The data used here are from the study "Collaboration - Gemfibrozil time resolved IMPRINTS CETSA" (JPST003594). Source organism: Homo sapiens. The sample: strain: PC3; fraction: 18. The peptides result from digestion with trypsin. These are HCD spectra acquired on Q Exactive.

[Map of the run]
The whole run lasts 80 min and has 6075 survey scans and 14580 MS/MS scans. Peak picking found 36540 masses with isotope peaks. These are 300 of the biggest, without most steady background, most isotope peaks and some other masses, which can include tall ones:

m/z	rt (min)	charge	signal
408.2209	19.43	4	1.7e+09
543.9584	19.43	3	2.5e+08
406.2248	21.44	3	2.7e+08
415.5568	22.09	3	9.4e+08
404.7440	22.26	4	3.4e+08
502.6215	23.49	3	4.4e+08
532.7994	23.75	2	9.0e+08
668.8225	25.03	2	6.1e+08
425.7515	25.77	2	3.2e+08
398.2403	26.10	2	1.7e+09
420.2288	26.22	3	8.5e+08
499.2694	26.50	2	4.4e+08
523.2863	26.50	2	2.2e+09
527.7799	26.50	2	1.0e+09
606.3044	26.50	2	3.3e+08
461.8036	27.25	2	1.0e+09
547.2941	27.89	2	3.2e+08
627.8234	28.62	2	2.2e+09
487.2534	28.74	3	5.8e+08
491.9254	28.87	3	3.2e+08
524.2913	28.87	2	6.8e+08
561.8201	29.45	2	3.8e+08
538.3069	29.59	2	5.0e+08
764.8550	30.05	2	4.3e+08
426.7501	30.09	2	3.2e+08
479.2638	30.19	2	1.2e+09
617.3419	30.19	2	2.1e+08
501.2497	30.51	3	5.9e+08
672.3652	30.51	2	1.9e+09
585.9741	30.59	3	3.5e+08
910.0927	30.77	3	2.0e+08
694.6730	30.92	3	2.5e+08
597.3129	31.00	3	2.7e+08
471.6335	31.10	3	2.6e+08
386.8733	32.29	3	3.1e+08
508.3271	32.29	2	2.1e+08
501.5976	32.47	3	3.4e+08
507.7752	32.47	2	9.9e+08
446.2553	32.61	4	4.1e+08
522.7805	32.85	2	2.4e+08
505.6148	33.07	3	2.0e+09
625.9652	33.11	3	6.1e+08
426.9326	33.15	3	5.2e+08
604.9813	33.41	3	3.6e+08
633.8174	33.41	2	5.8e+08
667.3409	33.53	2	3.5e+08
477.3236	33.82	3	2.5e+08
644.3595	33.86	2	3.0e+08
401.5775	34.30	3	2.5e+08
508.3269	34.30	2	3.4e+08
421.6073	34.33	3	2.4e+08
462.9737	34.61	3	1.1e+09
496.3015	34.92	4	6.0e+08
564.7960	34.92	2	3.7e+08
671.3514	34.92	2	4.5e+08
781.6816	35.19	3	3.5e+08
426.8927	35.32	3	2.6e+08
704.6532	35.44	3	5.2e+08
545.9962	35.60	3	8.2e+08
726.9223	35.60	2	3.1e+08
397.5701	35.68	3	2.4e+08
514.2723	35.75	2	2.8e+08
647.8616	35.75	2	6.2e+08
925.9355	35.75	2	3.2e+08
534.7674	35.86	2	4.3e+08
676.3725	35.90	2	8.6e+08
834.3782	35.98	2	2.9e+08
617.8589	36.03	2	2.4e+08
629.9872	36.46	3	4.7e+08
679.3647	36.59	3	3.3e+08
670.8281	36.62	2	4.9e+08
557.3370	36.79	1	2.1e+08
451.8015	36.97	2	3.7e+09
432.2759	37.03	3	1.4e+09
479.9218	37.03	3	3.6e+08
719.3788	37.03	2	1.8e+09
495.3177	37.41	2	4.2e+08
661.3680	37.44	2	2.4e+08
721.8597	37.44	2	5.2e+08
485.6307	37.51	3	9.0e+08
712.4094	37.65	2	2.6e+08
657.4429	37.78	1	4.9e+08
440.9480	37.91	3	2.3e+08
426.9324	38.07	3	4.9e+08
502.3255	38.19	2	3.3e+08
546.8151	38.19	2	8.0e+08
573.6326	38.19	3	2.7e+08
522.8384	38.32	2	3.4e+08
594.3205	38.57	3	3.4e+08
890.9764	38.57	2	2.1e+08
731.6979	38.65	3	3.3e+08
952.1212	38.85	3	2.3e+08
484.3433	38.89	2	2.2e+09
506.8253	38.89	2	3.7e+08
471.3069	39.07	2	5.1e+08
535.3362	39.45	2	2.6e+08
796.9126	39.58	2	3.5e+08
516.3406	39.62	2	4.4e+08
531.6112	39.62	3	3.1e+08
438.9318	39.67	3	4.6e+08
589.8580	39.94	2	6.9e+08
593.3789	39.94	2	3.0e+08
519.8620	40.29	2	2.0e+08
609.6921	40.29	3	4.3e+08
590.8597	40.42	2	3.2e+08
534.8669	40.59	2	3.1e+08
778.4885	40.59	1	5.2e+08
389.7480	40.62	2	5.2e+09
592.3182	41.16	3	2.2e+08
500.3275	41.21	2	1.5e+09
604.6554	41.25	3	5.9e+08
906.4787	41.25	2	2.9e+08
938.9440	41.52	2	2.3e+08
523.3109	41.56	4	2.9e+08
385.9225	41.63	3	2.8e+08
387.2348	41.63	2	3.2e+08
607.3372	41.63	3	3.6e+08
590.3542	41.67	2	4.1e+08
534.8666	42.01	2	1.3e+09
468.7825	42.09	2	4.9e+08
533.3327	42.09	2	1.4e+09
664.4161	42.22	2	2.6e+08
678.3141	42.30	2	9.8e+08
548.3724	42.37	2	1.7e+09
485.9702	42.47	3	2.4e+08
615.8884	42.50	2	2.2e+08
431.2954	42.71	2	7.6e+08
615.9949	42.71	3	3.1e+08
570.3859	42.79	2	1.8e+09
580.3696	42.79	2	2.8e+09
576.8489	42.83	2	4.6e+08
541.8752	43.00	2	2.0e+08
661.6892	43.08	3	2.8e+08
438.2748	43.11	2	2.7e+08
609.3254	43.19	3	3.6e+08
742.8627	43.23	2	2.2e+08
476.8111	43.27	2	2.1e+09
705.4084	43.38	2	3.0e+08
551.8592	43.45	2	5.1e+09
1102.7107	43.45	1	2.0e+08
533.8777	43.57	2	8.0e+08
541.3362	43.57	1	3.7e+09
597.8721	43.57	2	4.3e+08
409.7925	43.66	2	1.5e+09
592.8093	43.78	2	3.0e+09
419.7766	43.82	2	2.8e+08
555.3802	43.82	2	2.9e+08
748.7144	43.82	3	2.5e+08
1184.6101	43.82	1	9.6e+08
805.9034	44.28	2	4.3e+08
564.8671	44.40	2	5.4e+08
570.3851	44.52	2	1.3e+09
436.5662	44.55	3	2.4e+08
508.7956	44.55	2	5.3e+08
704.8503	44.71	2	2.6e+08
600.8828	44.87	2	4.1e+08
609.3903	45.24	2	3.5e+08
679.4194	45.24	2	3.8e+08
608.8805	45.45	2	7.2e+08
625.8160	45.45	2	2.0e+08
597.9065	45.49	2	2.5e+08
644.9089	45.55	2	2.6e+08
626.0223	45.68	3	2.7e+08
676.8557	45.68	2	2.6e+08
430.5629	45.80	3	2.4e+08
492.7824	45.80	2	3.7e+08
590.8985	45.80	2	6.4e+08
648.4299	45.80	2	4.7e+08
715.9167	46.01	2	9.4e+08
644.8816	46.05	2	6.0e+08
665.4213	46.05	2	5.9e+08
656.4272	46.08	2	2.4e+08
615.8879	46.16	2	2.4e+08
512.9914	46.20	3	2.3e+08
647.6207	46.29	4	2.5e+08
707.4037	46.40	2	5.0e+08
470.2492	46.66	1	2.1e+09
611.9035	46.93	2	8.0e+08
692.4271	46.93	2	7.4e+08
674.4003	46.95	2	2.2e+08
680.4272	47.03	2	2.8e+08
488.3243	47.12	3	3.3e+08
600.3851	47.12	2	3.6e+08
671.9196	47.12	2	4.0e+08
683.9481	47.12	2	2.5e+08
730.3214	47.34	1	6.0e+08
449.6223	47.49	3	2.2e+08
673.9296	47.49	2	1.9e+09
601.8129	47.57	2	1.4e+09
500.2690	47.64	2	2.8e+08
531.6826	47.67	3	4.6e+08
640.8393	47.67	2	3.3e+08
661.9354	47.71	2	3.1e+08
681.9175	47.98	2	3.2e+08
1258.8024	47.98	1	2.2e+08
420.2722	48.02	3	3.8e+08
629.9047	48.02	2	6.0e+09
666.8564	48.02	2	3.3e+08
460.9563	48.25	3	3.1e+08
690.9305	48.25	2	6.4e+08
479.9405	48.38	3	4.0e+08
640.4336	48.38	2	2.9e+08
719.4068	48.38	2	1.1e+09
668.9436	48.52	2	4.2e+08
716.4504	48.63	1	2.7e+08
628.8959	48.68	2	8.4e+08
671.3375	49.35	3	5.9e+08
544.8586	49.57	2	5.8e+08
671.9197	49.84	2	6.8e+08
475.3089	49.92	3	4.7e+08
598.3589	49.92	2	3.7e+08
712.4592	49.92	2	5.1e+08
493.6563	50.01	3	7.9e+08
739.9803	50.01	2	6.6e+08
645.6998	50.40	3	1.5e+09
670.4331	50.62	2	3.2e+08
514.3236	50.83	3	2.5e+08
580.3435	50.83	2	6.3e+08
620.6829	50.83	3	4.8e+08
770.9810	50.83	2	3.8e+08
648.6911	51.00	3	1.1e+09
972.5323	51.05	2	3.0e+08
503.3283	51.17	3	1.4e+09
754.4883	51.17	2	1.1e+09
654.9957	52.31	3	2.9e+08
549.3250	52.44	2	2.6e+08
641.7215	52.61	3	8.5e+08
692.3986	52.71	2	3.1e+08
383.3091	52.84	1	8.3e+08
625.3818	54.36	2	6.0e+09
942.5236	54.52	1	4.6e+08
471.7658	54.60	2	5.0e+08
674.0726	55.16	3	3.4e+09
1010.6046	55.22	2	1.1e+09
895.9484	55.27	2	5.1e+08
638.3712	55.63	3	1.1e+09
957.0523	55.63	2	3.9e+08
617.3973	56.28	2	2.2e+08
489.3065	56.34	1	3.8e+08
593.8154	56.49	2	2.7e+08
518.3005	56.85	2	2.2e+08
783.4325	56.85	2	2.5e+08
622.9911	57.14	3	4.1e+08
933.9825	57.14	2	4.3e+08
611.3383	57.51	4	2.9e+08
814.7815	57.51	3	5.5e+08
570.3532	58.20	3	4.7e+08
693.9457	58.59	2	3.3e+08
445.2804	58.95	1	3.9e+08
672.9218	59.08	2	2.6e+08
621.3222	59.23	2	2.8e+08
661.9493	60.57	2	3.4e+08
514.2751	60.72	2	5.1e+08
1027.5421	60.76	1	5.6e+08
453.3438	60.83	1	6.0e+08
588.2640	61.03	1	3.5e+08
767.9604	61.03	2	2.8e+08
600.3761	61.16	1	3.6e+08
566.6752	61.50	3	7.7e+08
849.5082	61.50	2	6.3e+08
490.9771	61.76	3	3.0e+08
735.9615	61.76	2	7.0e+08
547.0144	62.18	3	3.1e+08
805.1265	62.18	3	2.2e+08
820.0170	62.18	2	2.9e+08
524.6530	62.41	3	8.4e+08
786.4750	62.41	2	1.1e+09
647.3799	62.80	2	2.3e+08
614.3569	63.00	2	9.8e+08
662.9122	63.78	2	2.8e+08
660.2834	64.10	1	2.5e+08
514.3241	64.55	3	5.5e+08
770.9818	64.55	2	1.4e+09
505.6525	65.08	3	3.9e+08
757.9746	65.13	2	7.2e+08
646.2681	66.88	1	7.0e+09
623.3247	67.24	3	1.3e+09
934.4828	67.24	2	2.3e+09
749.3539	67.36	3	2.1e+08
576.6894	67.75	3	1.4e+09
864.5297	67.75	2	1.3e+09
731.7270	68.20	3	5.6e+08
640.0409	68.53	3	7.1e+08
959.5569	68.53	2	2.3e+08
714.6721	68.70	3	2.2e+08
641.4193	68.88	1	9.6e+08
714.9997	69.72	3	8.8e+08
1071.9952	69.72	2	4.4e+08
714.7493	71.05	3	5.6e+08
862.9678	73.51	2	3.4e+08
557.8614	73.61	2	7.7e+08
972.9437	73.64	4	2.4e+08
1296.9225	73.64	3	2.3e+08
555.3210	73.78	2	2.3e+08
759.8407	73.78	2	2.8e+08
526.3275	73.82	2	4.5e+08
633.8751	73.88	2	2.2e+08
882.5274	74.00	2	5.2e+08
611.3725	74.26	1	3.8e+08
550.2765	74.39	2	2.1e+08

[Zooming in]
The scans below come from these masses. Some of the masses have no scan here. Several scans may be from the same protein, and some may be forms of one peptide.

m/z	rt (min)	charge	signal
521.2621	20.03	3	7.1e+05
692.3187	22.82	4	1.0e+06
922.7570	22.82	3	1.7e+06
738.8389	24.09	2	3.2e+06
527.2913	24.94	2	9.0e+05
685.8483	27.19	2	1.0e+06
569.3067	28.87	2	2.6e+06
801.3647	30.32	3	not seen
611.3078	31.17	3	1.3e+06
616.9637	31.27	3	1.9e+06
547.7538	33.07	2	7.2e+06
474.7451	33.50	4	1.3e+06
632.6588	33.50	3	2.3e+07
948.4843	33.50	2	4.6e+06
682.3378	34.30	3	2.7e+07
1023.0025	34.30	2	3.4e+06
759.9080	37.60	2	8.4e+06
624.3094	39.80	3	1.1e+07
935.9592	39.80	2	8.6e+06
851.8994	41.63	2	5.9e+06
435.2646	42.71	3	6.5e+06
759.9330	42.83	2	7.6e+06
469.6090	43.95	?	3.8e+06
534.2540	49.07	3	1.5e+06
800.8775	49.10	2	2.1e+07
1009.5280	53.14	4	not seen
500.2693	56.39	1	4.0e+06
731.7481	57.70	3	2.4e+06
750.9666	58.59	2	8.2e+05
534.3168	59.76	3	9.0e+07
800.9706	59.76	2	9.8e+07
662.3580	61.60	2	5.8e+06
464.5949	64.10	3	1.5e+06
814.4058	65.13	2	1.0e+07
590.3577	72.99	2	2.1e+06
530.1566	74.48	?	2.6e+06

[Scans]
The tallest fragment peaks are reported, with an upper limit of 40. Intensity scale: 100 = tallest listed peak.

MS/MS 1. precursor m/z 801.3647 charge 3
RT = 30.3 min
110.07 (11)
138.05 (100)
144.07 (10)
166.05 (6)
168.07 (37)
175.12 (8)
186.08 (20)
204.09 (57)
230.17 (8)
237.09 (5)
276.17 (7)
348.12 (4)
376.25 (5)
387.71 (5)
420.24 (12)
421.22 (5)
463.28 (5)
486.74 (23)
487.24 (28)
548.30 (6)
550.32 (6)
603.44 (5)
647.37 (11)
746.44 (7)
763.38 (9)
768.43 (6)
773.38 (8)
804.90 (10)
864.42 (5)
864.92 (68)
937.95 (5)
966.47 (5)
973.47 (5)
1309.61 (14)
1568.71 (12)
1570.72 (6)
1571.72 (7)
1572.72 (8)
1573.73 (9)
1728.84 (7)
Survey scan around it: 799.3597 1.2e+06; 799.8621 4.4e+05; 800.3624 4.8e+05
Fragment annotation:
- y1, 175.12
- y2, 276.17
- b1, 420.24
- b3, 548.30
- b4, 647.37
- b5, 746.44
- a2, 463.28
- HexNAc fragment oxonium, 138.05
- HexNAc fragment oxonium, 144.07
- HexNAc-2H2O oxonium, 168.07
- HexNAc-H2O oxonium, 186.08
- HexNAc oxonium, 204.09
- Y0^2+, 763.38
- Y1^2+, 864.92
- Y1+Fuc^2+, 937.95
- Y2^2+, 966.47
- Y1, 1728.84
Putative IDs:
1. [TMTpro]-DAGVVC[Carbamidomethyl]TN[Glycan:HexNAc2Hex2Fuc1]ETR 0.90
Source protein: Galectin-3-binding protein (LGALS3BP, Q08380)

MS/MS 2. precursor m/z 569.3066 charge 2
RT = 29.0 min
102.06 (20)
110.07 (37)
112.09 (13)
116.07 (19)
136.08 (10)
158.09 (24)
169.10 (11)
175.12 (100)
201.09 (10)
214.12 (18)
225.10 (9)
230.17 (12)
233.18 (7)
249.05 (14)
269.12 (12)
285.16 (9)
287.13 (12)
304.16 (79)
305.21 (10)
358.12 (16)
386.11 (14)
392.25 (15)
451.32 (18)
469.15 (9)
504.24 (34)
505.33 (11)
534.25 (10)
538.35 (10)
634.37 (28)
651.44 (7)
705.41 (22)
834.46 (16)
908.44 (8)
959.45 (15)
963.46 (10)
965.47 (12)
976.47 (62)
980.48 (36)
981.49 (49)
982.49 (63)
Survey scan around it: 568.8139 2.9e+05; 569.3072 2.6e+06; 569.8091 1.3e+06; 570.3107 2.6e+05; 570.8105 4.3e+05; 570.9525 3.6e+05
Fragment annotation:
- y1, 175.12
- y2, 304.16
- y4, 504.24
- b1, 392.25
- b2, 505.33
- b3, 634.37
- b4, 705.41
- b5, 834.46
- y1-NH3, 158.09
- y2-NH3, 287.13
- E immonium, 102.06
- R-NH3 immonium, 112.09
- cleaved tag, 305.21
Putative IDs:
1. [TMTpro]-SLEAEER 0.99
Source protein: Laminin subunit beta-1 (LAMB1, P07942)

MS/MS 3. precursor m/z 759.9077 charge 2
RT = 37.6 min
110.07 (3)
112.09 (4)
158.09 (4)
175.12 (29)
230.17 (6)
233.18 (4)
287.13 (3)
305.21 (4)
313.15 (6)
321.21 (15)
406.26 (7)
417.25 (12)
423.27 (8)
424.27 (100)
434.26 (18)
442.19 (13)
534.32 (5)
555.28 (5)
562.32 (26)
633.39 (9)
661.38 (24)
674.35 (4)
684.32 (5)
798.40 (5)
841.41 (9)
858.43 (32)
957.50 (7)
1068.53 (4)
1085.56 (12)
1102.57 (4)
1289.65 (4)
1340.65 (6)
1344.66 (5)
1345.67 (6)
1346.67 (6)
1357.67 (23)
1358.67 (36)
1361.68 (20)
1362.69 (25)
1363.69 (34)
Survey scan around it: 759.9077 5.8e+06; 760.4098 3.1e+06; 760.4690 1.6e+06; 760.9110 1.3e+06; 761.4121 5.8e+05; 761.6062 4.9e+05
Fragment annotation:
- y1, 175.12
- y3, 417.25
- y6, 674.35
- y8, 858.43
- y9, 957.50
- y10, 1085.56
- b1, 434.26
- b2, 562.32
- b3, 661.38
- b8, 1102.57
- y1-NH3, 158.09
- y2-NH3, 287.13
- y8-NH3, 841.41
- y10-NH3, 1068.53
- a1, 406.26
- a2, 534.32
- a3, 633.39
- int PSGA, 313.15
- int PSGAE, 442.19
- int PSGAEL, 555.28
- R-NH3 immonium, 112.09
- cleaved tag, 305.21
Putative IDs:
1. [TMTpro]-EQVPSGAELER 0.99
Source protein: LIM domain only protein 7 (LMO7, Q8WWI1)

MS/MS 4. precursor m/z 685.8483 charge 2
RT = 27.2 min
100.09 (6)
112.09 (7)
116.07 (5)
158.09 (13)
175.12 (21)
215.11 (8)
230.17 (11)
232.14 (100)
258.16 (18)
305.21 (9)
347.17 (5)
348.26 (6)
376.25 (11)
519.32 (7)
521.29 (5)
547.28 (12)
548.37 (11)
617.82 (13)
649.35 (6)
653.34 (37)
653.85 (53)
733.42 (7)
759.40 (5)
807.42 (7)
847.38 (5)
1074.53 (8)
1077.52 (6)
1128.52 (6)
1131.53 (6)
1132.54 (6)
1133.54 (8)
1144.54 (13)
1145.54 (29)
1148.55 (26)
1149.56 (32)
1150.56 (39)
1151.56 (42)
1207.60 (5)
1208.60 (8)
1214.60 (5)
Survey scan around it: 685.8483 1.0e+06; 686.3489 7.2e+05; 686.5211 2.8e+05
Fragment annotation:
- y1, 175.12
- b2, 521.29
- b3, 649.35
- b5, 807.42
- y1-NH3, 158.09
- y2-CH4SO, 258.16
- precursor-CH4SO^2+, 653.85
- R-NH3 immonium, 112.09
- cleaved tag, 305.21
Putative IDs:
1. [TMTpro]-SEQASIEM[Oxidation]R 0.70
2. other 0.30
Source protein: C-terminal-binding protein 1 (CTBP1, Q13363) (or a close relative), if the peptide is right

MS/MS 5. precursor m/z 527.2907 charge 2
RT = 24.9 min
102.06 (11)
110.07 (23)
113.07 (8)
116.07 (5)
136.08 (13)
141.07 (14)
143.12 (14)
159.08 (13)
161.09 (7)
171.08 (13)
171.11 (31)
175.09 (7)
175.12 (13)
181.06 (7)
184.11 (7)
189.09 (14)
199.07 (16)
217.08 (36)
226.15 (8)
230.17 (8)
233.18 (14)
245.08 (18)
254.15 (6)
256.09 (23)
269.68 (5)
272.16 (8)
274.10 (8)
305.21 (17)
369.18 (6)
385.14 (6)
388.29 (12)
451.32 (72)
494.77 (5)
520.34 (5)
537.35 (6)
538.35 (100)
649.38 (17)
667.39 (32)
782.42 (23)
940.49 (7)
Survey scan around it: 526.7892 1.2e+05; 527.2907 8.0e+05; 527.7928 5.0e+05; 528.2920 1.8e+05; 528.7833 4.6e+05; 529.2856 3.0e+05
Fragment annotation:
- y1, 451.32
- y2, 538.35
- y3, 667.39
- y4, 782.42
- y6, 940.49
- b2, 171.11
- b3, 272.16
- y2-H2O, 520.34
- y3-H2O, 649.38
- b3-H2O, 254.15
- b4-H2O, 369.18
- a2, 143.12
- int GT-H2O, 141.07
- int GT, 159.08
- int TD-CO, 189.09
- int TD-H2O, 199.07
- int TD, 217.08
- int DE, 245.08
- int GTD-H2O, 256.09
- int GTD, 274.10
- E immonium, 102.06
- cleaved tag, 305.21
Putative IDs:
1. LGTDESK[TMTpro] 0.99
Source protein: Annexin A11 (ANXA11, P50995)

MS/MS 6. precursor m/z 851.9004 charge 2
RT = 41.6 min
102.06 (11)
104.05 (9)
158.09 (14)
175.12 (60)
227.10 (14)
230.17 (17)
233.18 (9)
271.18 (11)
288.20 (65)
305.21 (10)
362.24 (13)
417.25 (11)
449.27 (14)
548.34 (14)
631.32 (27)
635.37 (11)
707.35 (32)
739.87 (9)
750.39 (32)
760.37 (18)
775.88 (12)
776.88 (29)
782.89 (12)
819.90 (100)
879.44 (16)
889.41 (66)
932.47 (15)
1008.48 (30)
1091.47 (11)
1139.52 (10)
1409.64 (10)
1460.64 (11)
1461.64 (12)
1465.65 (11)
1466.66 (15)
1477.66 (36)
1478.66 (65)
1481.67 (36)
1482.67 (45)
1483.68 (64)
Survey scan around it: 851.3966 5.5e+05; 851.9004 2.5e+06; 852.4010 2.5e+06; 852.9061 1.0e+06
Fragment annotation:
- y1, 175.12
- y2, 288.20
- y3, 417.25
- b1, 362.24
- b2, 449.27
- b3, 548.34
- b4, 635.37
- b5, 750.39
- b6, 879.44
- b7, 1008.48
- b8, 1139.52
- y1-NH3, 158.09
- y2-NH3, 271.18
- y5-CH4SO, 631.32
- y6-CH4SO, 760.37
- y7-CH4SO, 889.41
- y9-CH4SO, 1091.47
- precursor-CH4SO^2+, 819.90
- E immonium, 102.06
- M immonium, 104.05
- cleaved tag, 305.21
Putative IDs:
1. [TMTpro]-GSVSDEEMM[Oxidation]ELR 0.85
2. [TMTpro]-GSVSDEEM[Oxidation]MELR 0.15
Source protein: Plastin-2 (LCP1, P13796)

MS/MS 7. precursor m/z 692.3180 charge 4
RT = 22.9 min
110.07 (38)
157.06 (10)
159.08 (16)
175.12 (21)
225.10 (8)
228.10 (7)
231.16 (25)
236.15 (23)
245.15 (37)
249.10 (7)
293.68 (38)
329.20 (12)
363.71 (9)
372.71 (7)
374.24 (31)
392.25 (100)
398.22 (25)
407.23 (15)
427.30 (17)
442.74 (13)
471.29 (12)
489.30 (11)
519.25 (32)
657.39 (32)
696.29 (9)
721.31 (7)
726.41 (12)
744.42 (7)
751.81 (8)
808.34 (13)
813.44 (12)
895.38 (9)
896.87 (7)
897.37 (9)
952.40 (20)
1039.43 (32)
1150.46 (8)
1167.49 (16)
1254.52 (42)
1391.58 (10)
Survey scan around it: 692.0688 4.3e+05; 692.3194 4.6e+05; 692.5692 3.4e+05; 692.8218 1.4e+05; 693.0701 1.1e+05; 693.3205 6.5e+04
Fragment annotation:
- y1, 175.12
- y4, 519.25
- y6, 721.31
- y7, 808.34
- y8, 895.38
- y9, 952.40
- y10, 1039.43
- y11, 1167.49
- y12, 1254.52
- y13, 1391.58
- y13^2+, 696.29
- y17^2+, 896.87
- b1, 392.25
- b2, 489.30
- b4, 657.39
- b5, 744.42
- y11-NH3, 1150.46
- y14-NH3^2+, 751.81
- b2-H2O, 471.29
- b5-H2O, 726.41
- b6-H2O, 813.44
- int AS, 159.08
- int HS, 225.10
- H immonium, 110.07
- y17^2+ M+1, 897.37
Putative IDs:
1. [TMTpro]-SPPASSAASADQHSQSGSSSDNTER as its M+1 isotope 0.99
Source protein: YY1-associated factor 2 (YAF2, Q8IY57)

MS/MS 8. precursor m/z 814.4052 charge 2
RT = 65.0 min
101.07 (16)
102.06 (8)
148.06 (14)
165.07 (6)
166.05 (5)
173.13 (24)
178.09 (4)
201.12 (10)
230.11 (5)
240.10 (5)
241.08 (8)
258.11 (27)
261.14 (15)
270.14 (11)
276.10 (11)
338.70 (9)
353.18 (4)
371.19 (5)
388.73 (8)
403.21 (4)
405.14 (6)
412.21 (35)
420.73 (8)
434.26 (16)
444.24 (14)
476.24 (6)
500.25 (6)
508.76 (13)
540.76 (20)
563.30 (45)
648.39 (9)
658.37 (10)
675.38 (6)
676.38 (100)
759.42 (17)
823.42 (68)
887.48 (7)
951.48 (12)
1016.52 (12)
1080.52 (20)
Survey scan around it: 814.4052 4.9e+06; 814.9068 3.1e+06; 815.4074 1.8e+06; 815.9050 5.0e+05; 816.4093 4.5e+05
Fragment annotation:
- y1, 148.06
- y2, 261.14
- b1, 434.26
- b2, 563.30
- b3, 676.38
- b4, 823.42
- b5, 951.48
- b6, 1080.52
- b3-H2O, 658.37
- b4-CH4SO, 759.42
- b5-CH4SO, 887.48
- b6-CH4SO, 1016.52
- a3, 648.39
- int LS-CO, 173.13
- int LS, 201.12
- int QE-CO, 230.11
- int QE-H2O, 240.10
- int QE, 258.11
- int M[Oxidation]Q, 276.10
- int QEL-H2O, 353.18
- int QEL, 371.19
- int M[Oxidation]QE, 405.14
- Q immonium, 101.07
- E immonium, 102.06
Putative IDs:
1. [TMTpro]-EELM[Oxidation]QELSSLE 0.99
Source protein: Lys-63-specific deubiquitinase BRCC36 (BRCC3, P46736)

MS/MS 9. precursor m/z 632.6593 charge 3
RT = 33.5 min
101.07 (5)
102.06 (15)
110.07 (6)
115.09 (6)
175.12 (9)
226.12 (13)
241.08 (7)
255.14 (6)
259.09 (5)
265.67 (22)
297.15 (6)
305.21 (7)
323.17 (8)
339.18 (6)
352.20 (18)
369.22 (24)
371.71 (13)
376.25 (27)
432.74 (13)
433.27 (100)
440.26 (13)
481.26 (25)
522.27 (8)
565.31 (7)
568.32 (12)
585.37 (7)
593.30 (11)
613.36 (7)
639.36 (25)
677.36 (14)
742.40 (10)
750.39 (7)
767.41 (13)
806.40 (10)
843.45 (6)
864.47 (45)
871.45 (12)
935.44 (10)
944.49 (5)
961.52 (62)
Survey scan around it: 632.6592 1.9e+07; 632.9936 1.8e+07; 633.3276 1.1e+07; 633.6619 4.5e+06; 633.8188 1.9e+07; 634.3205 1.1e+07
Fragment annotation:
- y1, 175.12
- y3, 369.22
- y4, 440.26
- y5, 568.32
- y6, 639.36
- y7, 767.41
- y8, 864.47
- y8^2+, 432.74
- y9, 961.52
- y9^2+, 481.26
- b1, 376.25
- b2, 433.27
- b4, 677.36
- b5, 806.40
- b6, 935.44
- y2-NH3, 255.14
- y3-NH3, 352.20
- y7-NH3, 750.39
- y9-NH3, 944.49
- b4-CH4SO, 613.36
- b5-CH4SO, 742.40
- b6-CH4SO, 871.45
- int PQ, 226.12
- int EE-H2O, 241.08
- int EE, 259.09
- int PQA, 297.15
- int PPQ, 323.17
- int PPQAQ, 522.27
- int PPQAQA, 593.30
- Q immonium, 101.07
- E immonium, 102.06
- cleaved tag, 305.21
Putative IDs:
1. [TMTpro]-AGPM[Oxidation]EEPPQAQAPPR 0.99
Source protein: Drebrin (DBN1, Q16643)

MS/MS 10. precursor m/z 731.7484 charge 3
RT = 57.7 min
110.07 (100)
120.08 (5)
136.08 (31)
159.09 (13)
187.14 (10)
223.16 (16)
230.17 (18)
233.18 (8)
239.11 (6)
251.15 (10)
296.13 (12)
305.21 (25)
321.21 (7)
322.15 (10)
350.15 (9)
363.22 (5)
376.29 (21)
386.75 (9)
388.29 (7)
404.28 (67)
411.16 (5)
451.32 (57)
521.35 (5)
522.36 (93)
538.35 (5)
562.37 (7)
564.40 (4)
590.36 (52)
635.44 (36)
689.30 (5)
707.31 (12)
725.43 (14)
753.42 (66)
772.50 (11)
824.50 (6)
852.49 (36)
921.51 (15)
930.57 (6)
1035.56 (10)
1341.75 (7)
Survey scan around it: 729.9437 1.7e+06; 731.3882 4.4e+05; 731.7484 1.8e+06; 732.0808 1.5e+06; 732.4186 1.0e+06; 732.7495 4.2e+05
Fragment annotation:
- y1, 451.32
- y2, 522.36
- y3, 635.44
- y4, 772.50
- y4^2+, 386.75
- y6, 930.57
- y10, 1341.75
- b1, 404.28
- b2, 590.36
- b3, 753.42
- b4, 852.49
- b5, 921.51
- b6, 1035.56
- a1, 376.29
- a2, 562.37
- a3, 725.43
- a4, 824.50
- int HI-CO, 223.16
- int TH, 239.11
- int HI, 251.15
- int GTH, 296.13
- int WY-CO, 322.15
- int WY, 350.15
- int DGTH, 411.16
- H immonium, 110.07
- Y immonium, 136.08
- W immonium, 159.09
- cleaved tag, 305.21
Putative IDs:
1. [TMTpro]-VWYVS[Dehydrated]NIDGTHIAK[TMTpro] 0.70
2. [TMTpro]-VWYVSNID[Dehydrated]GTHIAK[TMTpro] 0.15
Source protein: Glucose-6-phosphate isomerase (GPI, P06744)

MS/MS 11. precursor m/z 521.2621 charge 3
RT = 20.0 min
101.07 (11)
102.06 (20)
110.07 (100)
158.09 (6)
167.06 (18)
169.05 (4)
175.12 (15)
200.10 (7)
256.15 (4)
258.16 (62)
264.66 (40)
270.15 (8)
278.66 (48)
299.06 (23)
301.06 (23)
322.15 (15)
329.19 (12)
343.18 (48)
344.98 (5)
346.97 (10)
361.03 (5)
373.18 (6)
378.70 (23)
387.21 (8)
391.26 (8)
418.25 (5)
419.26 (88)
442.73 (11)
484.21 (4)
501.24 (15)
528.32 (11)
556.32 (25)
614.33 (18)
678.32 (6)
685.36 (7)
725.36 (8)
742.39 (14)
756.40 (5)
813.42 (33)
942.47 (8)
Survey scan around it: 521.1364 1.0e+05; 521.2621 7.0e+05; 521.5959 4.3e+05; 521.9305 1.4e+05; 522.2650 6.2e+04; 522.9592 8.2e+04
Fragment annotation:
- y1, 175.12
- y2, 322.15
- y5, 678.32
- b1, 419.26
- b2, 556.32
- b2^2+, 278.66
- b3, 685.36
- b3^2+, 343.18
- b4, 756.40
- b4^2+, 378.70
- b5^2+, 442.73
- y1-NH3, 158.09
- y2-CH4SO, 258.16
- y3-CH4SO, 373.18
- y4-CH4SO, 501.24
- y5-CH4SO, 614.33
- y6-CH4SO, 742.39
- y7-CH4SO, 813.42
- y8-CH4SO, 942.47
- b2-NH3^2+, 270.15
- a1, 391.26
- a2, 528.32
- int AQ, 200.10
- Q immonium, 101.07
- E immonium, 102.06
- H immonium, 110.07
Putative IDs:
1. [TMTpro]-NHEAQIQDM[Oxidation]R 0.99
Source protein: Myosin-10 (MYH10, P35580)

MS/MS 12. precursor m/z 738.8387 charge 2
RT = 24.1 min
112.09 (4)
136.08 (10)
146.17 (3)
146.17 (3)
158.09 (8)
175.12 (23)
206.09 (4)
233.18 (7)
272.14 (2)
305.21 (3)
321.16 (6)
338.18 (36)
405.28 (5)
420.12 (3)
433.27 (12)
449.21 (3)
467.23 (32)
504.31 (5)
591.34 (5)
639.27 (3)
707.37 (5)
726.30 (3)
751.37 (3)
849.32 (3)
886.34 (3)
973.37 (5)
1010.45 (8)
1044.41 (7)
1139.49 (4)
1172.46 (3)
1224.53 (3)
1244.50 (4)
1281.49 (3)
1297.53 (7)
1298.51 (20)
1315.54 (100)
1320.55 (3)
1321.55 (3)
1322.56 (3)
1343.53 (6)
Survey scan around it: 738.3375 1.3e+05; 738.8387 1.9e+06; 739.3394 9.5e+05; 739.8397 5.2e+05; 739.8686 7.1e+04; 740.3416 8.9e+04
Fragment annotation:
- y1, 175.12
- y2, 338.18
- y3, 467.23
- y5, 639.27
- y6, 726.30
- y7, 886.34
- y8, 973.37
- y9, 1044.41
- b1, 433.27
- b2, 504.31
- b3, 591.34
- b4, 751.37
- b7, 1010.45
- b8, 1139.49
- y1-NH3, 158.09
- y2-NH3, 321.16
- y3-H2O, 449.21
- a1, 405.28
- int C[Carbamidomethyl]SGD, 420.12
- R-NH3 immonium, 112.09
- Y immonium, 136.08
- cleaved tag, 305.21
Putative IDs:
1. [TMTpro]-QASC[Carbamidomethyl]SGDEYR 0.99
Source protein: Phosphoacetylglucosamine mutase (PGM3, O95394)

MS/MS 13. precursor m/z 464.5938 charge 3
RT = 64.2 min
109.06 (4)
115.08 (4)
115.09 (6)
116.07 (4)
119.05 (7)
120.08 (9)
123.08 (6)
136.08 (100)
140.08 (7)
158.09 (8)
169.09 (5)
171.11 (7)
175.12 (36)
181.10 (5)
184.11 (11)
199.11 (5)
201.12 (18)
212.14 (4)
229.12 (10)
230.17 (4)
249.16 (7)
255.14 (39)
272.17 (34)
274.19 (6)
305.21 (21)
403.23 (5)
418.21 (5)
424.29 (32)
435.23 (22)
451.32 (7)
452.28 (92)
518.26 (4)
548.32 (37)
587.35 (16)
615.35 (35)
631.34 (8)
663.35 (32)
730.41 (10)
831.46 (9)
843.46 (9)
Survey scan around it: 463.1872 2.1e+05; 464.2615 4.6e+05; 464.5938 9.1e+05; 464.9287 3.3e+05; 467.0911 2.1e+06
Fragment annotation:
- y1, 175.12
- y2, 272.17
- y3, 435.23
- y4, 548.32
- y5, 663.35
- b1, 452.28
- b2, 615.35
- b4, 843.46
- y1-NH3, 158.09
- y2-NH3, 255.14
- y3-NH3, 418.21
- a1, 424.29
- a2, 587.35
- int LD-CO, 201.12
- int LD, 229.12
- F immonium, 120.08
- Y immonium, 136.08
- cleaved tag, 305.21
Putative IDs:
1. [TMTpro]-FYLDLYPR as its M+1 isotope 0.99
Source protein: Neurolysin, mitochondrial (NLN, Q9BYT8) (or a close relative)

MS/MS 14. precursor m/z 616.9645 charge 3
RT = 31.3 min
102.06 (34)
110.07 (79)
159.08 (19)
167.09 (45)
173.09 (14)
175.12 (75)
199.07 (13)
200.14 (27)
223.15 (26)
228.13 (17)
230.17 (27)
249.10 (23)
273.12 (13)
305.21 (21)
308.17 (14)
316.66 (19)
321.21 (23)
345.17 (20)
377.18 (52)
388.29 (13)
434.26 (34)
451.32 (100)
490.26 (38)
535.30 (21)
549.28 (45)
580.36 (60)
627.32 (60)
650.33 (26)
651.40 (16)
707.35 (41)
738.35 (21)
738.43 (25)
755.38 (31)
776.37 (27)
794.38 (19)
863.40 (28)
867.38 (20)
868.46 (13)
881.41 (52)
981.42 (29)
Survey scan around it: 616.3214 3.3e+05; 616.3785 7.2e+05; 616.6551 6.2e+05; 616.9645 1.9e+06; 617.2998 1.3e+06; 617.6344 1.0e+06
Fragment annotation:
- y1, 175.12
- y3, 377.18
- y4, 490.26
- y5, 627.32
- y6, 755.38
- y7, 868.46
- b1, 434.26
- b2, 549.28
- b3, 650.33
- b4, 707.35
- b5, 867.38
- b6, 981.42
- y2-NH3, 273.12
- y6-NH3, 738.35
- int TG, 159.08
- int NL-CO, 200.14
- int NL, 228.13
- E immonium, 102.06
- H immonium, 110.07
- cleaved tag, 305.21
Putative IDs:
1. [TMTpro]-EDTGC[Carbamidomethyl]NLQHISDR 0.99
Source protein: Cyclin-Y (CCNY, Q8ND76)

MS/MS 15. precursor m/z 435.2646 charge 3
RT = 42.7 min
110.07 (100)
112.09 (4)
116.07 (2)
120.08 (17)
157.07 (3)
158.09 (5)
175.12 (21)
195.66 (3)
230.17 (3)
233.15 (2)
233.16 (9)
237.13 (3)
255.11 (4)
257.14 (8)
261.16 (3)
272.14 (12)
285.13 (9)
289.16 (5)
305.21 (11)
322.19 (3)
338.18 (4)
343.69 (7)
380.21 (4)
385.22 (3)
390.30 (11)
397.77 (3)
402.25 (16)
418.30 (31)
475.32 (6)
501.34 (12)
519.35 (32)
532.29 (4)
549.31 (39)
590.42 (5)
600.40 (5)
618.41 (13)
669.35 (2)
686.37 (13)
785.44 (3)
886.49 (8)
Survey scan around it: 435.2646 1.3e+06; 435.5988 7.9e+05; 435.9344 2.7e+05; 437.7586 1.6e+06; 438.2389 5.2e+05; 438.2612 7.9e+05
Fragment annotation:
- y1, 175.12
- y2, 289.16
- y3, 402.25
- y4, 549.31
- y5, 686.37
- y5^2+, 343.69
- y6, 785.44
- y7, 886.49
- b1, 418.30
- b2, 519.35
- b3, 618.41
- y1-NH3, 158.09
- y2-NH3, 272.14
- y3-NH3, 385.22
- y4-NH3, 532.29
- y5-NH3, 669.35
- b2-H2O, 501.34
- b3-H2O, 600.40
- a1, 390.30
- a3, 590.42
- int FI-CO, 233.16
- int VH, 237.13
- int HF-CO, 257.14
- int FI, 261.16
- int HF, 285.13
- int TVH, 338.18
- H immonium, 110.07
- R-NH3 immonium, 112.09
- F immonium, 120.08
- cleaved tag, 305.21
Putative IDs:
1. [TMTpro]-ITVHFINR 0.99
Source protein: Adrenodoxin, mitochondrial (FDX1, P10109)

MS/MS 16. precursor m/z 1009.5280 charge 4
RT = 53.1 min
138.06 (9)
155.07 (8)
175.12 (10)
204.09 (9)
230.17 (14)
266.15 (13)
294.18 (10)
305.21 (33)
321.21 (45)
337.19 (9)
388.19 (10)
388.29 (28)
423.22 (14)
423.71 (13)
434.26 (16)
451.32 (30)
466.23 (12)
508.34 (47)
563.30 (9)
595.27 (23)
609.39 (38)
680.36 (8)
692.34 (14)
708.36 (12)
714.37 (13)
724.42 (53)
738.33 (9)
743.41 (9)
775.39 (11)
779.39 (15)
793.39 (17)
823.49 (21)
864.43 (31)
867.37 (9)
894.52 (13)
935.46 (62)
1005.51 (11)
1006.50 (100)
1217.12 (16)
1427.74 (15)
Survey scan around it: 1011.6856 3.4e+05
Fragment annotation:
- y1, 451.32
- y2, 508.34
- y3, 609.39
- y4, 724.42
- y5, 823.49
- y6, 894.52
- b1, 434.26
- b2, 563.30
- b3, 692.34
- b4, 793.39
- b5, 864.43
- b6, 935.46
- b7, 1006.50
- b17^2+, 1217.12
- int APP, 266.15
- int PPV, 294.18
- int AAPP, 337.19
- int PPVE, 423.22
- int PPAAE, 466.23
- int PPAAEE, 595.27
- cleaved tag, 305.21
Putative IDs:
1. [TMTpro]-EEETAAAPPVEEGEEQK[TMTpro]PPAAEELAVDTGK[TMTpro] as its M+1 isotope 0.90
Source protein: Nuclear receptor corepressor 2 (NCOR2, Q9Y618)

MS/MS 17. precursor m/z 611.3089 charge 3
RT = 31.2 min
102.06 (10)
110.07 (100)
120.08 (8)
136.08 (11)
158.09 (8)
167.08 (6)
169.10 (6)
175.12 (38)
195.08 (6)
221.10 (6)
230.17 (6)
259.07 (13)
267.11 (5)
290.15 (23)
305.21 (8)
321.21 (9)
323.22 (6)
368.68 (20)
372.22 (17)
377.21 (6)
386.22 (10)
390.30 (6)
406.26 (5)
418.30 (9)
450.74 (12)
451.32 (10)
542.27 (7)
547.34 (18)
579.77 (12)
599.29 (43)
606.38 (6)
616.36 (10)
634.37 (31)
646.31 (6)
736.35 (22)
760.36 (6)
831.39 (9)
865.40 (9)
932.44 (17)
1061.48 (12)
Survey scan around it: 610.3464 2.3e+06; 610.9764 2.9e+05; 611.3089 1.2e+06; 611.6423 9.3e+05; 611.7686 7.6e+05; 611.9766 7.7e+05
Fragment annotation:
- y1, 175.12
- y2, 290.15
- y5, 646.31
- y6, 760.36
- y7, 831.39
- y8, 932.44
- y9, 1061.48
- b1, 418.30
- b2, 547.34
- b3, 634.37
- b4^2+, 386.22
- b5^2+, 450.74
- y1-NH3, 158.09
- b3-H2O, 616.36
- b4-H2O^2+, 377.21
- a1, 390.30
- a3, 606.38
- int HE, 267.11
- E immonium, 102.06
- H immonium, 110.07
- cleaved tag, 305.21
Putative IDs:
1. [TMTpro]-IESHETANLQDDR 0.99
Source protein: PHD finger protein 3 (PHF3, Q92576)

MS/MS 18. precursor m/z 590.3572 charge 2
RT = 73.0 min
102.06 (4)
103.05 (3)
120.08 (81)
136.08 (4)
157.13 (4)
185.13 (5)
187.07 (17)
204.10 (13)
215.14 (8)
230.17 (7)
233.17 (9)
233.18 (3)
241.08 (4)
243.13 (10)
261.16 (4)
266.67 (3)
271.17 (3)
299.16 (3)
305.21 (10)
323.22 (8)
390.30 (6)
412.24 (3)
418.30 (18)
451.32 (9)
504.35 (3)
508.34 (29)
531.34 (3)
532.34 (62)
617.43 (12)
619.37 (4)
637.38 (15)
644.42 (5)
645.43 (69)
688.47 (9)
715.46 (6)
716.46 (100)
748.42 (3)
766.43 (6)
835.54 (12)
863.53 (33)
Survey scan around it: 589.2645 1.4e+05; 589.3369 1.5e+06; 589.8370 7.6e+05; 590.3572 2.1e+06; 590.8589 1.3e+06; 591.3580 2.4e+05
Fragment annotation:
- y2, 204.10
- b1, 418.30
- b2, 532.34
- b3, 645.43
- b4, 716.46
- b5, 863.53
- y2-NH3, 187.07
- a1, 390.30
- a2, 504.35
- a3, 617.43
- a4, 688.47
- a5, 835.54
- int LA-CO, 157.13
- int LA, 185.13
- int FI-CO, 233.17
- int FI, 261.16
- F immonium, 120.08
- cleaved tag, 305.21
Putative IDs:
1. [TMTpro]-LNLAFIAN 0.99
Source protein: Plastin-2 (LCP1, P13796)

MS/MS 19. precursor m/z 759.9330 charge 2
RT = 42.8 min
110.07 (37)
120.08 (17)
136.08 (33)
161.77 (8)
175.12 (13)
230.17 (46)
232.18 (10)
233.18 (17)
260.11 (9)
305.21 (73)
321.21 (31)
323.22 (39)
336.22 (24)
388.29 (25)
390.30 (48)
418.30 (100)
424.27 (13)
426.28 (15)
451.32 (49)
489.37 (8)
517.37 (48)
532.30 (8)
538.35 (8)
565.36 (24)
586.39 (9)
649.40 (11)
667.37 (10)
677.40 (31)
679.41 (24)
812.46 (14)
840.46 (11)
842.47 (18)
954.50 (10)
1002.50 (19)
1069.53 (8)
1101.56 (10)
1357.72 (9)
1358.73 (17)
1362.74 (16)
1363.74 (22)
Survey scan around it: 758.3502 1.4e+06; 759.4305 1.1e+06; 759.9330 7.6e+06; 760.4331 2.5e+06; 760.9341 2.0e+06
Fragment annotation:
- y1, 451.32
- y2, 565.36
- y3, 679.41
- y4, 842.47
- y5, 1002.50
- y6, 1101.56
- b1, 418.30
- b2, 517.37
- b3, 677.40
- b4, 840.46
- b5, 954.50
- a1, 390.30
- a2, 489.37
- a3, 649.40
- a4, 812.46
- int VC[Carbamidomethyl], 260.11
- Y immonium, 136.08
- cleaved tag, 305.21
Putative IDs:
1. [TMTpro]-LVC[Carbamidomethyl]YNNK[TMTpro] 0.99
Source protein: Junctional adhesion molecule A (F11R, Q9Y624)

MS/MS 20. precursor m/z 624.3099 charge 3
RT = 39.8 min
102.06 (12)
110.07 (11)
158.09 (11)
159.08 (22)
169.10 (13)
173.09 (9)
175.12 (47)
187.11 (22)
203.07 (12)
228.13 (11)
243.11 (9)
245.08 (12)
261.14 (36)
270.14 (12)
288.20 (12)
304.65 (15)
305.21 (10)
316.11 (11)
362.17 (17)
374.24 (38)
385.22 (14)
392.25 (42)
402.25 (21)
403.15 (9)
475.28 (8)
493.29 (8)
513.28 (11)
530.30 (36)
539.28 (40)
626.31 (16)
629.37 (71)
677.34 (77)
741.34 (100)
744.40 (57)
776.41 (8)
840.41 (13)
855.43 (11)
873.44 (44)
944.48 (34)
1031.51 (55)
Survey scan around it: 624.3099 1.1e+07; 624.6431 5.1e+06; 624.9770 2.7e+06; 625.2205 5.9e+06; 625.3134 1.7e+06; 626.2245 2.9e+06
Fragment annotation:
- y1, 175.12
- y2, 288.20
- y3, 402.25
- y4, 530.30
- y5, 629.37
- y6, 744.40
- y7, 873.44
- y8, 944.48
- y9, 1031.51
- b1, 392.25
- b2, 539.28
- b3, 626.31
- b4, 741.34
- b5, 840.41
- y1-NH3, 158.09
- y3-NH3, 385.22
- y4-NH3, 513.28
- y7-H2O, 855.43
- b2-CH4SO, 475.28
- b4-CH4SO, 677.34
- b5-CH4SO, 776.41
- int SA, 159.08
- int VS-H2O, 169.10
- int VS, 187.11
- int SD, 203.07
- int VQ, 228.13
- int QN, 243.11
- int ED, 245.08
- int AED, 316.11
- int SAED, 403.15
- E immonium, 102.06
- cleaved tag, 305.21
Putative IDs:
1. [TMTpro]-SM[Oxidation]SDVSAEDVQNLR 0.99
Source protein: LIM domain only protein 7 (LMO7, Q8WWI1)

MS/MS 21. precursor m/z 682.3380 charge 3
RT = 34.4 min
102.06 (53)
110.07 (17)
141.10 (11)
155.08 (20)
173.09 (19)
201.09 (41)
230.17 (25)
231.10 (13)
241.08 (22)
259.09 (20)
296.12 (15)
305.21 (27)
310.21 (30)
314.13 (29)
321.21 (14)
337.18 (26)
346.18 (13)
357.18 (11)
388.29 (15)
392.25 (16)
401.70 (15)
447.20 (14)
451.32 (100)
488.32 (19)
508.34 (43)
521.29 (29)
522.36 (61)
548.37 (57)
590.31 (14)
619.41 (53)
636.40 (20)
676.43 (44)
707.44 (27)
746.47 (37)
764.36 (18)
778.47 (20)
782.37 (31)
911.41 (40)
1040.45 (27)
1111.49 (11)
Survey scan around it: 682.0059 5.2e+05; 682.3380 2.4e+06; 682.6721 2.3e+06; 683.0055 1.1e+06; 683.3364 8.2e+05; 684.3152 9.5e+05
Fragment annotation:
- y1, 451.32
- y2, 522.36
- y3, 619.41
- y3^2+, 310.21
- y4, 676.43
- b1, 392.25
- b2, 521.29
- b4, 782.37
- b5, 911.41
- b6, 1040.45
- b7, 1111.49
- b4-H2O, 764.36
- int GP, 155.08
- int EA-CO, 173.09
- int EA, 201.09
- int TE, 231.10
- int EE-H2O, 241.08
- int EE, 259.09
- E immonium, 102.06
- cleaved tag, 305.21
Putative IDs:
1. [TMTpro]-SEC[Carbamidomethyl]TEEAEEGPAK[TMTpro] 0.99
Source protein: Nuclear receptor corepressor 2 (NCOR2, Q9Y618)

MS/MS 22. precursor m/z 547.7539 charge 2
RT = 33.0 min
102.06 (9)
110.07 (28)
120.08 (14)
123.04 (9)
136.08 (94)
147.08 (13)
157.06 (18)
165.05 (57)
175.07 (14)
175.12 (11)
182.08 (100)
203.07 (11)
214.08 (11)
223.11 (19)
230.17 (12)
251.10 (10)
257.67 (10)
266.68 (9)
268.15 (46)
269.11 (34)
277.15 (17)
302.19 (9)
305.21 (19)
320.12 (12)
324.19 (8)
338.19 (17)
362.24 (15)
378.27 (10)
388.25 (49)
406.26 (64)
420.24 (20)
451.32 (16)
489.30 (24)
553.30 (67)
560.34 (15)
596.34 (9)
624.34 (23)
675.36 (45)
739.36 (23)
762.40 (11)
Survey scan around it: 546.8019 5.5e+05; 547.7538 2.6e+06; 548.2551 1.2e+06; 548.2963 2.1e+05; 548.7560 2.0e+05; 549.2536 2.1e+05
Fragment annotation:
- y1, 182.08
- y2, 269.11
- b1, 406.26
- b2, 553.30
- b3, 624.34
- b4, 739.36
- y2-H2O, 251.10
- b2-CH4SO, 489.30
- b3-CH4SO, 560.34
- b4-CH4SO, 675.36
- b5-CH4SO, 762.40
- a1, 378.27
- a3, 596.34
- int SS-CO, 147.08
- int SS-H2O, 157.06
- int SS, 175.07
- int DS, 203.07
- Y immonium, 136.08
- cleaved tag, 305.21
Putative IDs:
1. [TMTpro]-TM[Oxidation]ADSSY 0.99
Source protein: Fermitin family homolog 2 (FERMT2, Q96AC1) (or a close relative)

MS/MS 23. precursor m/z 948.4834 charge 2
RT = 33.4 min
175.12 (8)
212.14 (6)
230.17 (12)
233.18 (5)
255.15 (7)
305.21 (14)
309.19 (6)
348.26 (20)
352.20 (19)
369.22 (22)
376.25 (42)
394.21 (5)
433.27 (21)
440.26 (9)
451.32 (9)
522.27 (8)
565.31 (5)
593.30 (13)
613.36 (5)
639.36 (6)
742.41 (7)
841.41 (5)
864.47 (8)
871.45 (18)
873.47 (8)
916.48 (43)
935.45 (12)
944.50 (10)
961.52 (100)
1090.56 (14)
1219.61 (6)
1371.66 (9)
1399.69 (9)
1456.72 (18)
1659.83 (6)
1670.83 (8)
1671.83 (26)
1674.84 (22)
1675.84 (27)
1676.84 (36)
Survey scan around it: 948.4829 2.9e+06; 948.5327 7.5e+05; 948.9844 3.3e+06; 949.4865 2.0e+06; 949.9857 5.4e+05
The same neutral mass as scan 9, in a different charge state and at about the same time. Recurring here: that scan's b2, b6, y1, y3, y4, y6, y8 and y9.
Fragment annotation:
- y1, 175.12
- y3, 369.22
- y4, 440.26
- y6, 639.36
- y8, 864.47
- y9, 961.52
- y10, 1090.56
- y11, 1219.61
- b1, 376.25
- b2, 433.27
- b6, 935.45
- b11, 1456.72
- y2-NH3, 255.15
- y3-NH3, 352.20
- y9-NH3, 944.50
- y13-CH4SO, 1399.69
- b4-CH4SO, 613.36
- b5-CH4SO, 742.41
- b6-CH4SO, 871.45
- a1, 348.26
- precursor-CH4SO^2+, 916.48
- int PPQA, 394.21
- int PPQAQ, 522.27
- int PPQAQA, 593.30
- cleaved tag, 305.21
Putative IDs:
1. [TMTpro]-AGPM[Oxidation]EEPPQAQAPPR 0.98
Source protein: Drebrin (DBN1, Q16643)

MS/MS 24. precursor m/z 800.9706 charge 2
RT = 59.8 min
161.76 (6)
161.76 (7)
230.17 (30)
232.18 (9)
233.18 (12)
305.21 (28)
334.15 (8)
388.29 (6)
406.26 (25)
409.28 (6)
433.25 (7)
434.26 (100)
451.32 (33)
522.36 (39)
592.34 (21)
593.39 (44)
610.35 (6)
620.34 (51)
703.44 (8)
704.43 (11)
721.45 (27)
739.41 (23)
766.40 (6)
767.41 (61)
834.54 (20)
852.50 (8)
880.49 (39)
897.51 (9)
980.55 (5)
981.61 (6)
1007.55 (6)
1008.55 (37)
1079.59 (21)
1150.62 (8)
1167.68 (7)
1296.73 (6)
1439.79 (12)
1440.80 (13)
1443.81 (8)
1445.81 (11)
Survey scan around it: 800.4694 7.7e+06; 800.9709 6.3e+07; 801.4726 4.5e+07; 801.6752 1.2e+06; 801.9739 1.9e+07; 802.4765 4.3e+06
Fragment annotation:
- y1, 451.32
- y2, 522.36
- y3, 593.39
- y4, 721.45
- y5, 834.54
- y6, 981.61
- y7, 1167.68
- b1, 434.26
- b2, 620.34
- b3, 767.41
- b4, 880.49
- b5, 1008.55
- b6, 1079.59
- b7, 1150.62
- y4-H2O, 703.44
- y4-NH3, 704.43
- a1, 406.26
- a2, 592.34
- a3, 739.41
- a4, 852.50
- a5, 980.55
- int WF, 334.15
- cleaved tag, 305.21
Putative IDs:
1. [TMTpro]-EWFLQAAK[TMTpro] 0.99
Source protein: Glucose-6-phosphate isomerase (GPI, P06744)

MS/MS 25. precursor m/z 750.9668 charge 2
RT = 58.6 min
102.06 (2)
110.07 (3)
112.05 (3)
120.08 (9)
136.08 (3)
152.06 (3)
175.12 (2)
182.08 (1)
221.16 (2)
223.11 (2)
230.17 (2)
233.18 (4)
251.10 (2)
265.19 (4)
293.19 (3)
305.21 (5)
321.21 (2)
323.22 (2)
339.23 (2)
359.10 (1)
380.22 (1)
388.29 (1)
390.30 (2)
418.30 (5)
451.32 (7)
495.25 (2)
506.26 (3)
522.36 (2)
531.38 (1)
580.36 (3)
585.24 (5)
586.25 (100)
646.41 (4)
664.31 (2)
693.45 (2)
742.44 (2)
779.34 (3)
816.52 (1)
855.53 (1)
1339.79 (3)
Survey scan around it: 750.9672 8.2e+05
Fragment annotation:
- y1, 451.32
- y2, 522.36
- y4, 742.44
- y5, 855.53
- b1, 418.30
- b2, 531.38
- b3, 646.41
- b5, 816.52
- a1, 390.30
- Y immonium, 136.08
- cleaved tag, 305.21
Putative IDs:
1. [TMTpro]-IIDLGYAK[TMTpro] 0.90
Source protein: Inhibitor of nuclear factor kappa-B kinase subunit alpha (CHUK, O15111) (or a close relative)

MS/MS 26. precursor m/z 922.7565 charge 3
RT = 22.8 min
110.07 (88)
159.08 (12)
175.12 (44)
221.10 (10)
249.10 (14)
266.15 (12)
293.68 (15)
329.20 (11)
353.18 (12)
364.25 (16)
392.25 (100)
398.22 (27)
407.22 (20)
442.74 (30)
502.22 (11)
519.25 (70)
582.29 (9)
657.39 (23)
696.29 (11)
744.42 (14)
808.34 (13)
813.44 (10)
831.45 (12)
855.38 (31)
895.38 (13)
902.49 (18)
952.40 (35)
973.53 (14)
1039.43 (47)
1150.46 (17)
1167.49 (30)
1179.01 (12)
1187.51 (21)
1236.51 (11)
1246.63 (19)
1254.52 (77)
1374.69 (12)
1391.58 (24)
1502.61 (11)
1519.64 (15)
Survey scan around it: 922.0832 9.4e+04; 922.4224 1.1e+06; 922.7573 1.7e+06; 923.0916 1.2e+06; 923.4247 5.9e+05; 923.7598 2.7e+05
Fragment annotation:
- y1, 175.12
- y4, 519.25
- y7, 808.34
- y8, 895.38
- y9, 952.40
- y10, 1039.43
- y11, 1167.49
- y12, 1254.52
- y13, 1391.58
- y13^2+, 696.29
- y14, 1519.64
- y24^2+, 1187.51
- b1, 392.25
- b4, 657.39
- b5, 744.42
- b6, 831.45
- b7, 902.49
- b8, 973.53
- b11, 1246.63
- b12, 1374.69
- y4-NH3, 502.22
- y11-NH3, 1150.46
- y12-H2O, 1236.51
- y14-NH3, 1502.61
- y24-NH3^2+, 1179.01
- b6-H2O, 813.44
- a1, 364.25
- int AS, 159.08
- int PPA, 266.15
- int PPAS, 353.18
- H immonium, 110.07
Putative IDs:
1. [TMTpro]-SPPASSAASADQHSQSGSSSDNTER as its M+1 isotope 0.99
Source protein: YY1-associated factor 2 (YAF2, Q8IY57)

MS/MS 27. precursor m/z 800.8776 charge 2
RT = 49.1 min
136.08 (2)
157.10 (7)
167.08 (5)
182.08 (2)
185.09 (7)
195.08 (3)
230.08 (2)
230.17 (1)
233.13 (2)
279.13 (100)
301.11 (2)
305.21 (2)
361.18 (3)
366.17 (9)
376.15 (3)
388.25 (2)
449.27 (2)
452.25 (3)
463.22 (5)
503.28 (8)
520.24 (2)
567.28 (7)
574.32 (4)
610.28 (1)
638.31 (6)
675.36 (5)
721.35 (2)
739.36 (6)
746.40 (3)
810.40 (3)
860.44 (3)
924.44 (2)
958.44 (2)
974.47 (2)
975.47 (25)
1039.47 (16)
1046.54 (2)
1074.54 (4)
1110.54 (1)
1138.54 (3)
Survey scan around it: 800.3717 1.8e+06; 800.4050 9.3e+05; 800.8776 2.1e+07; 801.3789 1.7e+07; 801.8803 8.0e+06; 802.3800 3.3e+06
Fragment annotation:
- y1, 182.08
- y2, 279.13
- y3, 366.17
- y4, 463.22
- b1, 452.25
- b2, 567.28
- b3, 638.31
- b4, 739.36
- b5, 810.40
- b6, 924.44
- b7, 1039.47
- b8, 1138.54
- b2-CH4SO, 503.28
- b3-CH4SO, 574.32
- b4-CH4SO, 675.36
- b4-H2O, 721.35
- b5-CH4SO, 746.40
- b6-CH4SO, 860.44
- b7-CH4SO, 975.47
- b8-CH4SO, 1074.54
- a8, 1110.54
- int PS-CO, 157.10
- int PS-H2O, 167.08
- int PS, 185.09
- int ND, 230.08
- int AND, 301.11
- Y immonium, 136.08
- cleaved tag, 305.21
Putative IDs:
1. [TMTpro]-M[Oxidation]DATANDVPSPY 0.99
Source protein: Protein disulfide-isomerase A3 (PDIA3, P30101)

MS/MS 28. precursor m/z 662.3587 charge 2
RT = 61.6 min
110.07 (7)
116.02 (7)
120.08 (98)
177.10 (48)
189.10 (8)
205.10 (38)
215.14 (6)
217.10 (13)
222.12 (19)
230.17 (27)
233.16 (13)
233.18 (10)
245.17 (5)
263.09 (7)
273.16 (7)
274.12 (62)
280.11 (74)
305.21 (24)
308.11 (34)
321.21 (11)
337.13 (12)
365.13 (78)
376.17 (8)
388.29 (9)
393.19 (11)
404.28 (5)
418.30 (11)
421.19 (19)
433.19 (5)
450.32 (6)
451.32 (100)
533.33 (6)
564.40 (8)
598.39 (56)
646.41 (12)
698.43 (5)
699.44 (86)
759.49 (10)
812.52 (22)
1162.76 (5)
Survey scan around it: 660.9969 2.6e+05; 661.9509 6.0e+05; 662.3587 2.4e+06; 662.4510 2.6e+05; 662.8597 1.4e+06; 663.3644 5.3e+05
Fragment annotation:
- y1, 451.32
- y2, 598.39
- y3, 699.44
- y4, 812.52
- b2, 205.10
- b3, 365.13
- a2, 177.10
- a3, 337.13
- int IT, 215.14
- int FC[Carbamidomethyl]-CO, 280.11
- int FC[Carbamidomethyl], 308.11
- int C[Carbamidomethyl]FI, 421.19
- F immonium, 120.08
- cleaved tag, 305.21
Putative IDs:
1. GFC[Carbamidomethyl]FITFK[TMTpro] 0.99
Source protein: Heterogeneous nuclear ribonucleoprotein D0 (HNRNPD, Q14103)

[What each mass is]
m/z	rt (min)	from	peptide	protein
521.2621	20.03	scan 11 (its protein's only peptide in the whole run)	[TMTpro]-NHEAQIQDM[Oxidation]R	MYH10 (rests on one peptide)
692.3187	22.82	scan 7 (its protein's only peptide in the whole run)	[TMTpro]-SPPASSAASADQHSQSGSSSDNTER as its M+1 isotope	YAF2 (rests on one peptide)
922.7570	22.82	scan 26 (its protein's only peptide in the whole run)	[TMTpro]-SPPASSAASADQHSQSGSSSDNTER as its M+1 isotope	YAF2 (rests on one peptide)
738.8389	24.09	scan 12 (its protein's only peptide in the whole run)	[TMTpro]-QASC[Carbamidomethyl]SGDEYR	PGM3 (rests on one peptide)
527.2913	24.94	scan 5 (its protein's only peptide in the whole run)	LGTDESK[TMTpro]	ANXA11 (rests on one peptide)
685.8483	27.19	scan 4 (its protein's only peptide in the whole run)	[TMTpro]-SEQASIEM[Oxidation]R (uncertain)	CTBP1 (or a close relative), if the peptide is right (rests on one peptide)
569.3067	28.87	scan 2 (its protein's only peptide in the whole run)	[TMTpro]-SLEAEER	LAMB1 (rests on one peptide)
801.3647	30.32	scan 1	[TMTpro]-DAGVVC[Carbamidomethyl]TN[Glycan:HexNAc2Hex2Fuc1]ETR	LGALS3BP
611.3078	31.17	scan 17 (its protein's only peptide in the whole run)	[TMTpro]-IESHETANLQDDR	PHF3 (rests on one peptide)
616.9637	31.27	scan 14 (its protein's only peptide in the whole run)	[TMTpro]-EDTGC[Carbamidomethyl]NLQHISDR	CCNY (rests on one peptide)
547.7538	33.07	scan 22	[TMTpro]-TM[Oxidation]ADSSY	FERMT2 (or a close relative)
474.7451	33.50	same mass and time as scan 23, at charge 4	[TMTpro]-AGPM[Oxidation]EEPPQAQAPPR	DBN1
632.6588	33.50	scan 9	[TMTpro]-AGPM[Oxidation]EEPPQAQAPPR	DBN1
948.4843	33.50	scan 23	[TMTpro]-AGPM[Oxidation]EEPPQAQAPPR	DBN1
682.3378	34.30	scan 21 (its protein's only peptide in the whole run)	[TMTpro]-SEC[Carbamidomethyl]TEEAEEGPAK[TMTpro]	NCOR2 (rests on one peptide)
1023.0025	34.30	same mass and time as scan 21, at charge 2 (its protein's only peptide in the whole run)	[TMTpro]-SEC[Carbamidomethyl]TEEAEEGPAK[TMTpro]	NCOR2 (rests on one peptide)
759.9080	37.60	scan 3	[TMTpro]-EQVPSGAELER	LMO7
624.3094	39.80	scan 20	[TMTpro]-SM[Oxidation]SDVSAEDVQNLR	LMO7
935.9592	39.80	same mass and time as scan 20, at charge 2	[TMTpro]-SM[Oxidation]SDVSAEDVQNLR	LMO7
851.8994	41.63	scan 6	[TMTpro]-GSVSDEEMM[Oxidation]ELR (site uncertain)	LCP1
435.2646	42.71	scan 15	[TMTpro]-ITVHFINR	FDX1
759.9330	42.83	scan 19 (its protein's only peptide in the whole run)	[TMTpro]-LVC[Carbamidomethyl]YNNK[TMTpro]	F11R (rests on one peptide)
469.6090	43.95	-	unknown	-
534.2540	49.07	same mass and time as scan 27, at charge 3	[TMTpro]-M[Oxidation]DATANDVPSPY	PDIA3
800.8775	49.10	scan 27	[TMTpro]-M[Oxidation]DATANDVPSPY	PDIA3
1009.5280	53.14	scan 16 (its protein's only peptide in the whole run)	[TMTpro]-EEETAAAPPVEEGEEQK[TMTpro]PPAAEELAVDTGK[TMTpro] as its M+1 isotope	NCOR2 (rests on one peptide)
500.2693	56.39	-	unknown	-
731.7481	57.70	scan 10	[TMTpro]-VWYVS[Dehydrated]NIDGTHIAK[TMTpro] (site uncertain)	GPI
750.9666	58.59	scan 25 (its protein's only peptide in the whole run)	[TMTpro]-IIDLGYAK[TMTpro]	CHUK (or a close relative) (rests on one peptide)
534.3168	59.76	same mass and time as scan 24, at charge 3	[TMTpro]-EWFLQAAK[TMTpro]	GPI
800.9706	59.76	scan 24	[TMTpro]-EWFLQAAK[TMTpro]	GPI
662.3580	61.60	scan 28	GFC[Carbamidomethyl]FITFK[TMTpro]	HNRNPD
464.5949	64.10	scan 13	[TMTpro]-FYLDLYPR as its M+1 isotope	NLN (or a close relative)
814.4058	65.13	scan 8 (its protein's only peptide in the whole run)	[TMTpro]-EELM[Oxidation]QELSSLE	BRCC3 (rests on one peptide)
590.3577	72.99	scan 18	[TMTpro]-LNLAFIAN	LCP1
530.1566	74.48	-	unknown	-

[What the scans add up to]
- Scans 3 and 20: 2 peptides of LIM domain only protein 7 (LMO7, Q8WWI1). These scans cover residues 704-717 and 1457-1467 of its 1683 residues.
- Scans 6 and 18: 2 peptides of Plastin-2 (LCP1, P13796). These scans cover residues 4-15 and 362-369 of its 627 residues.
- Scans 10 and 24: 2 peptides of Glucose-6-phosphate isomerase (GPI, P06744). These scans cover residues 181-194 and 227-234 of its 558 residues.
- Scans 16 and 21: 2 peptides of Nuclear receptor corepressor 2 (NCOR2, Q9Y618). These scans cover residues 828-857 and 864-876 of its 2514 residues.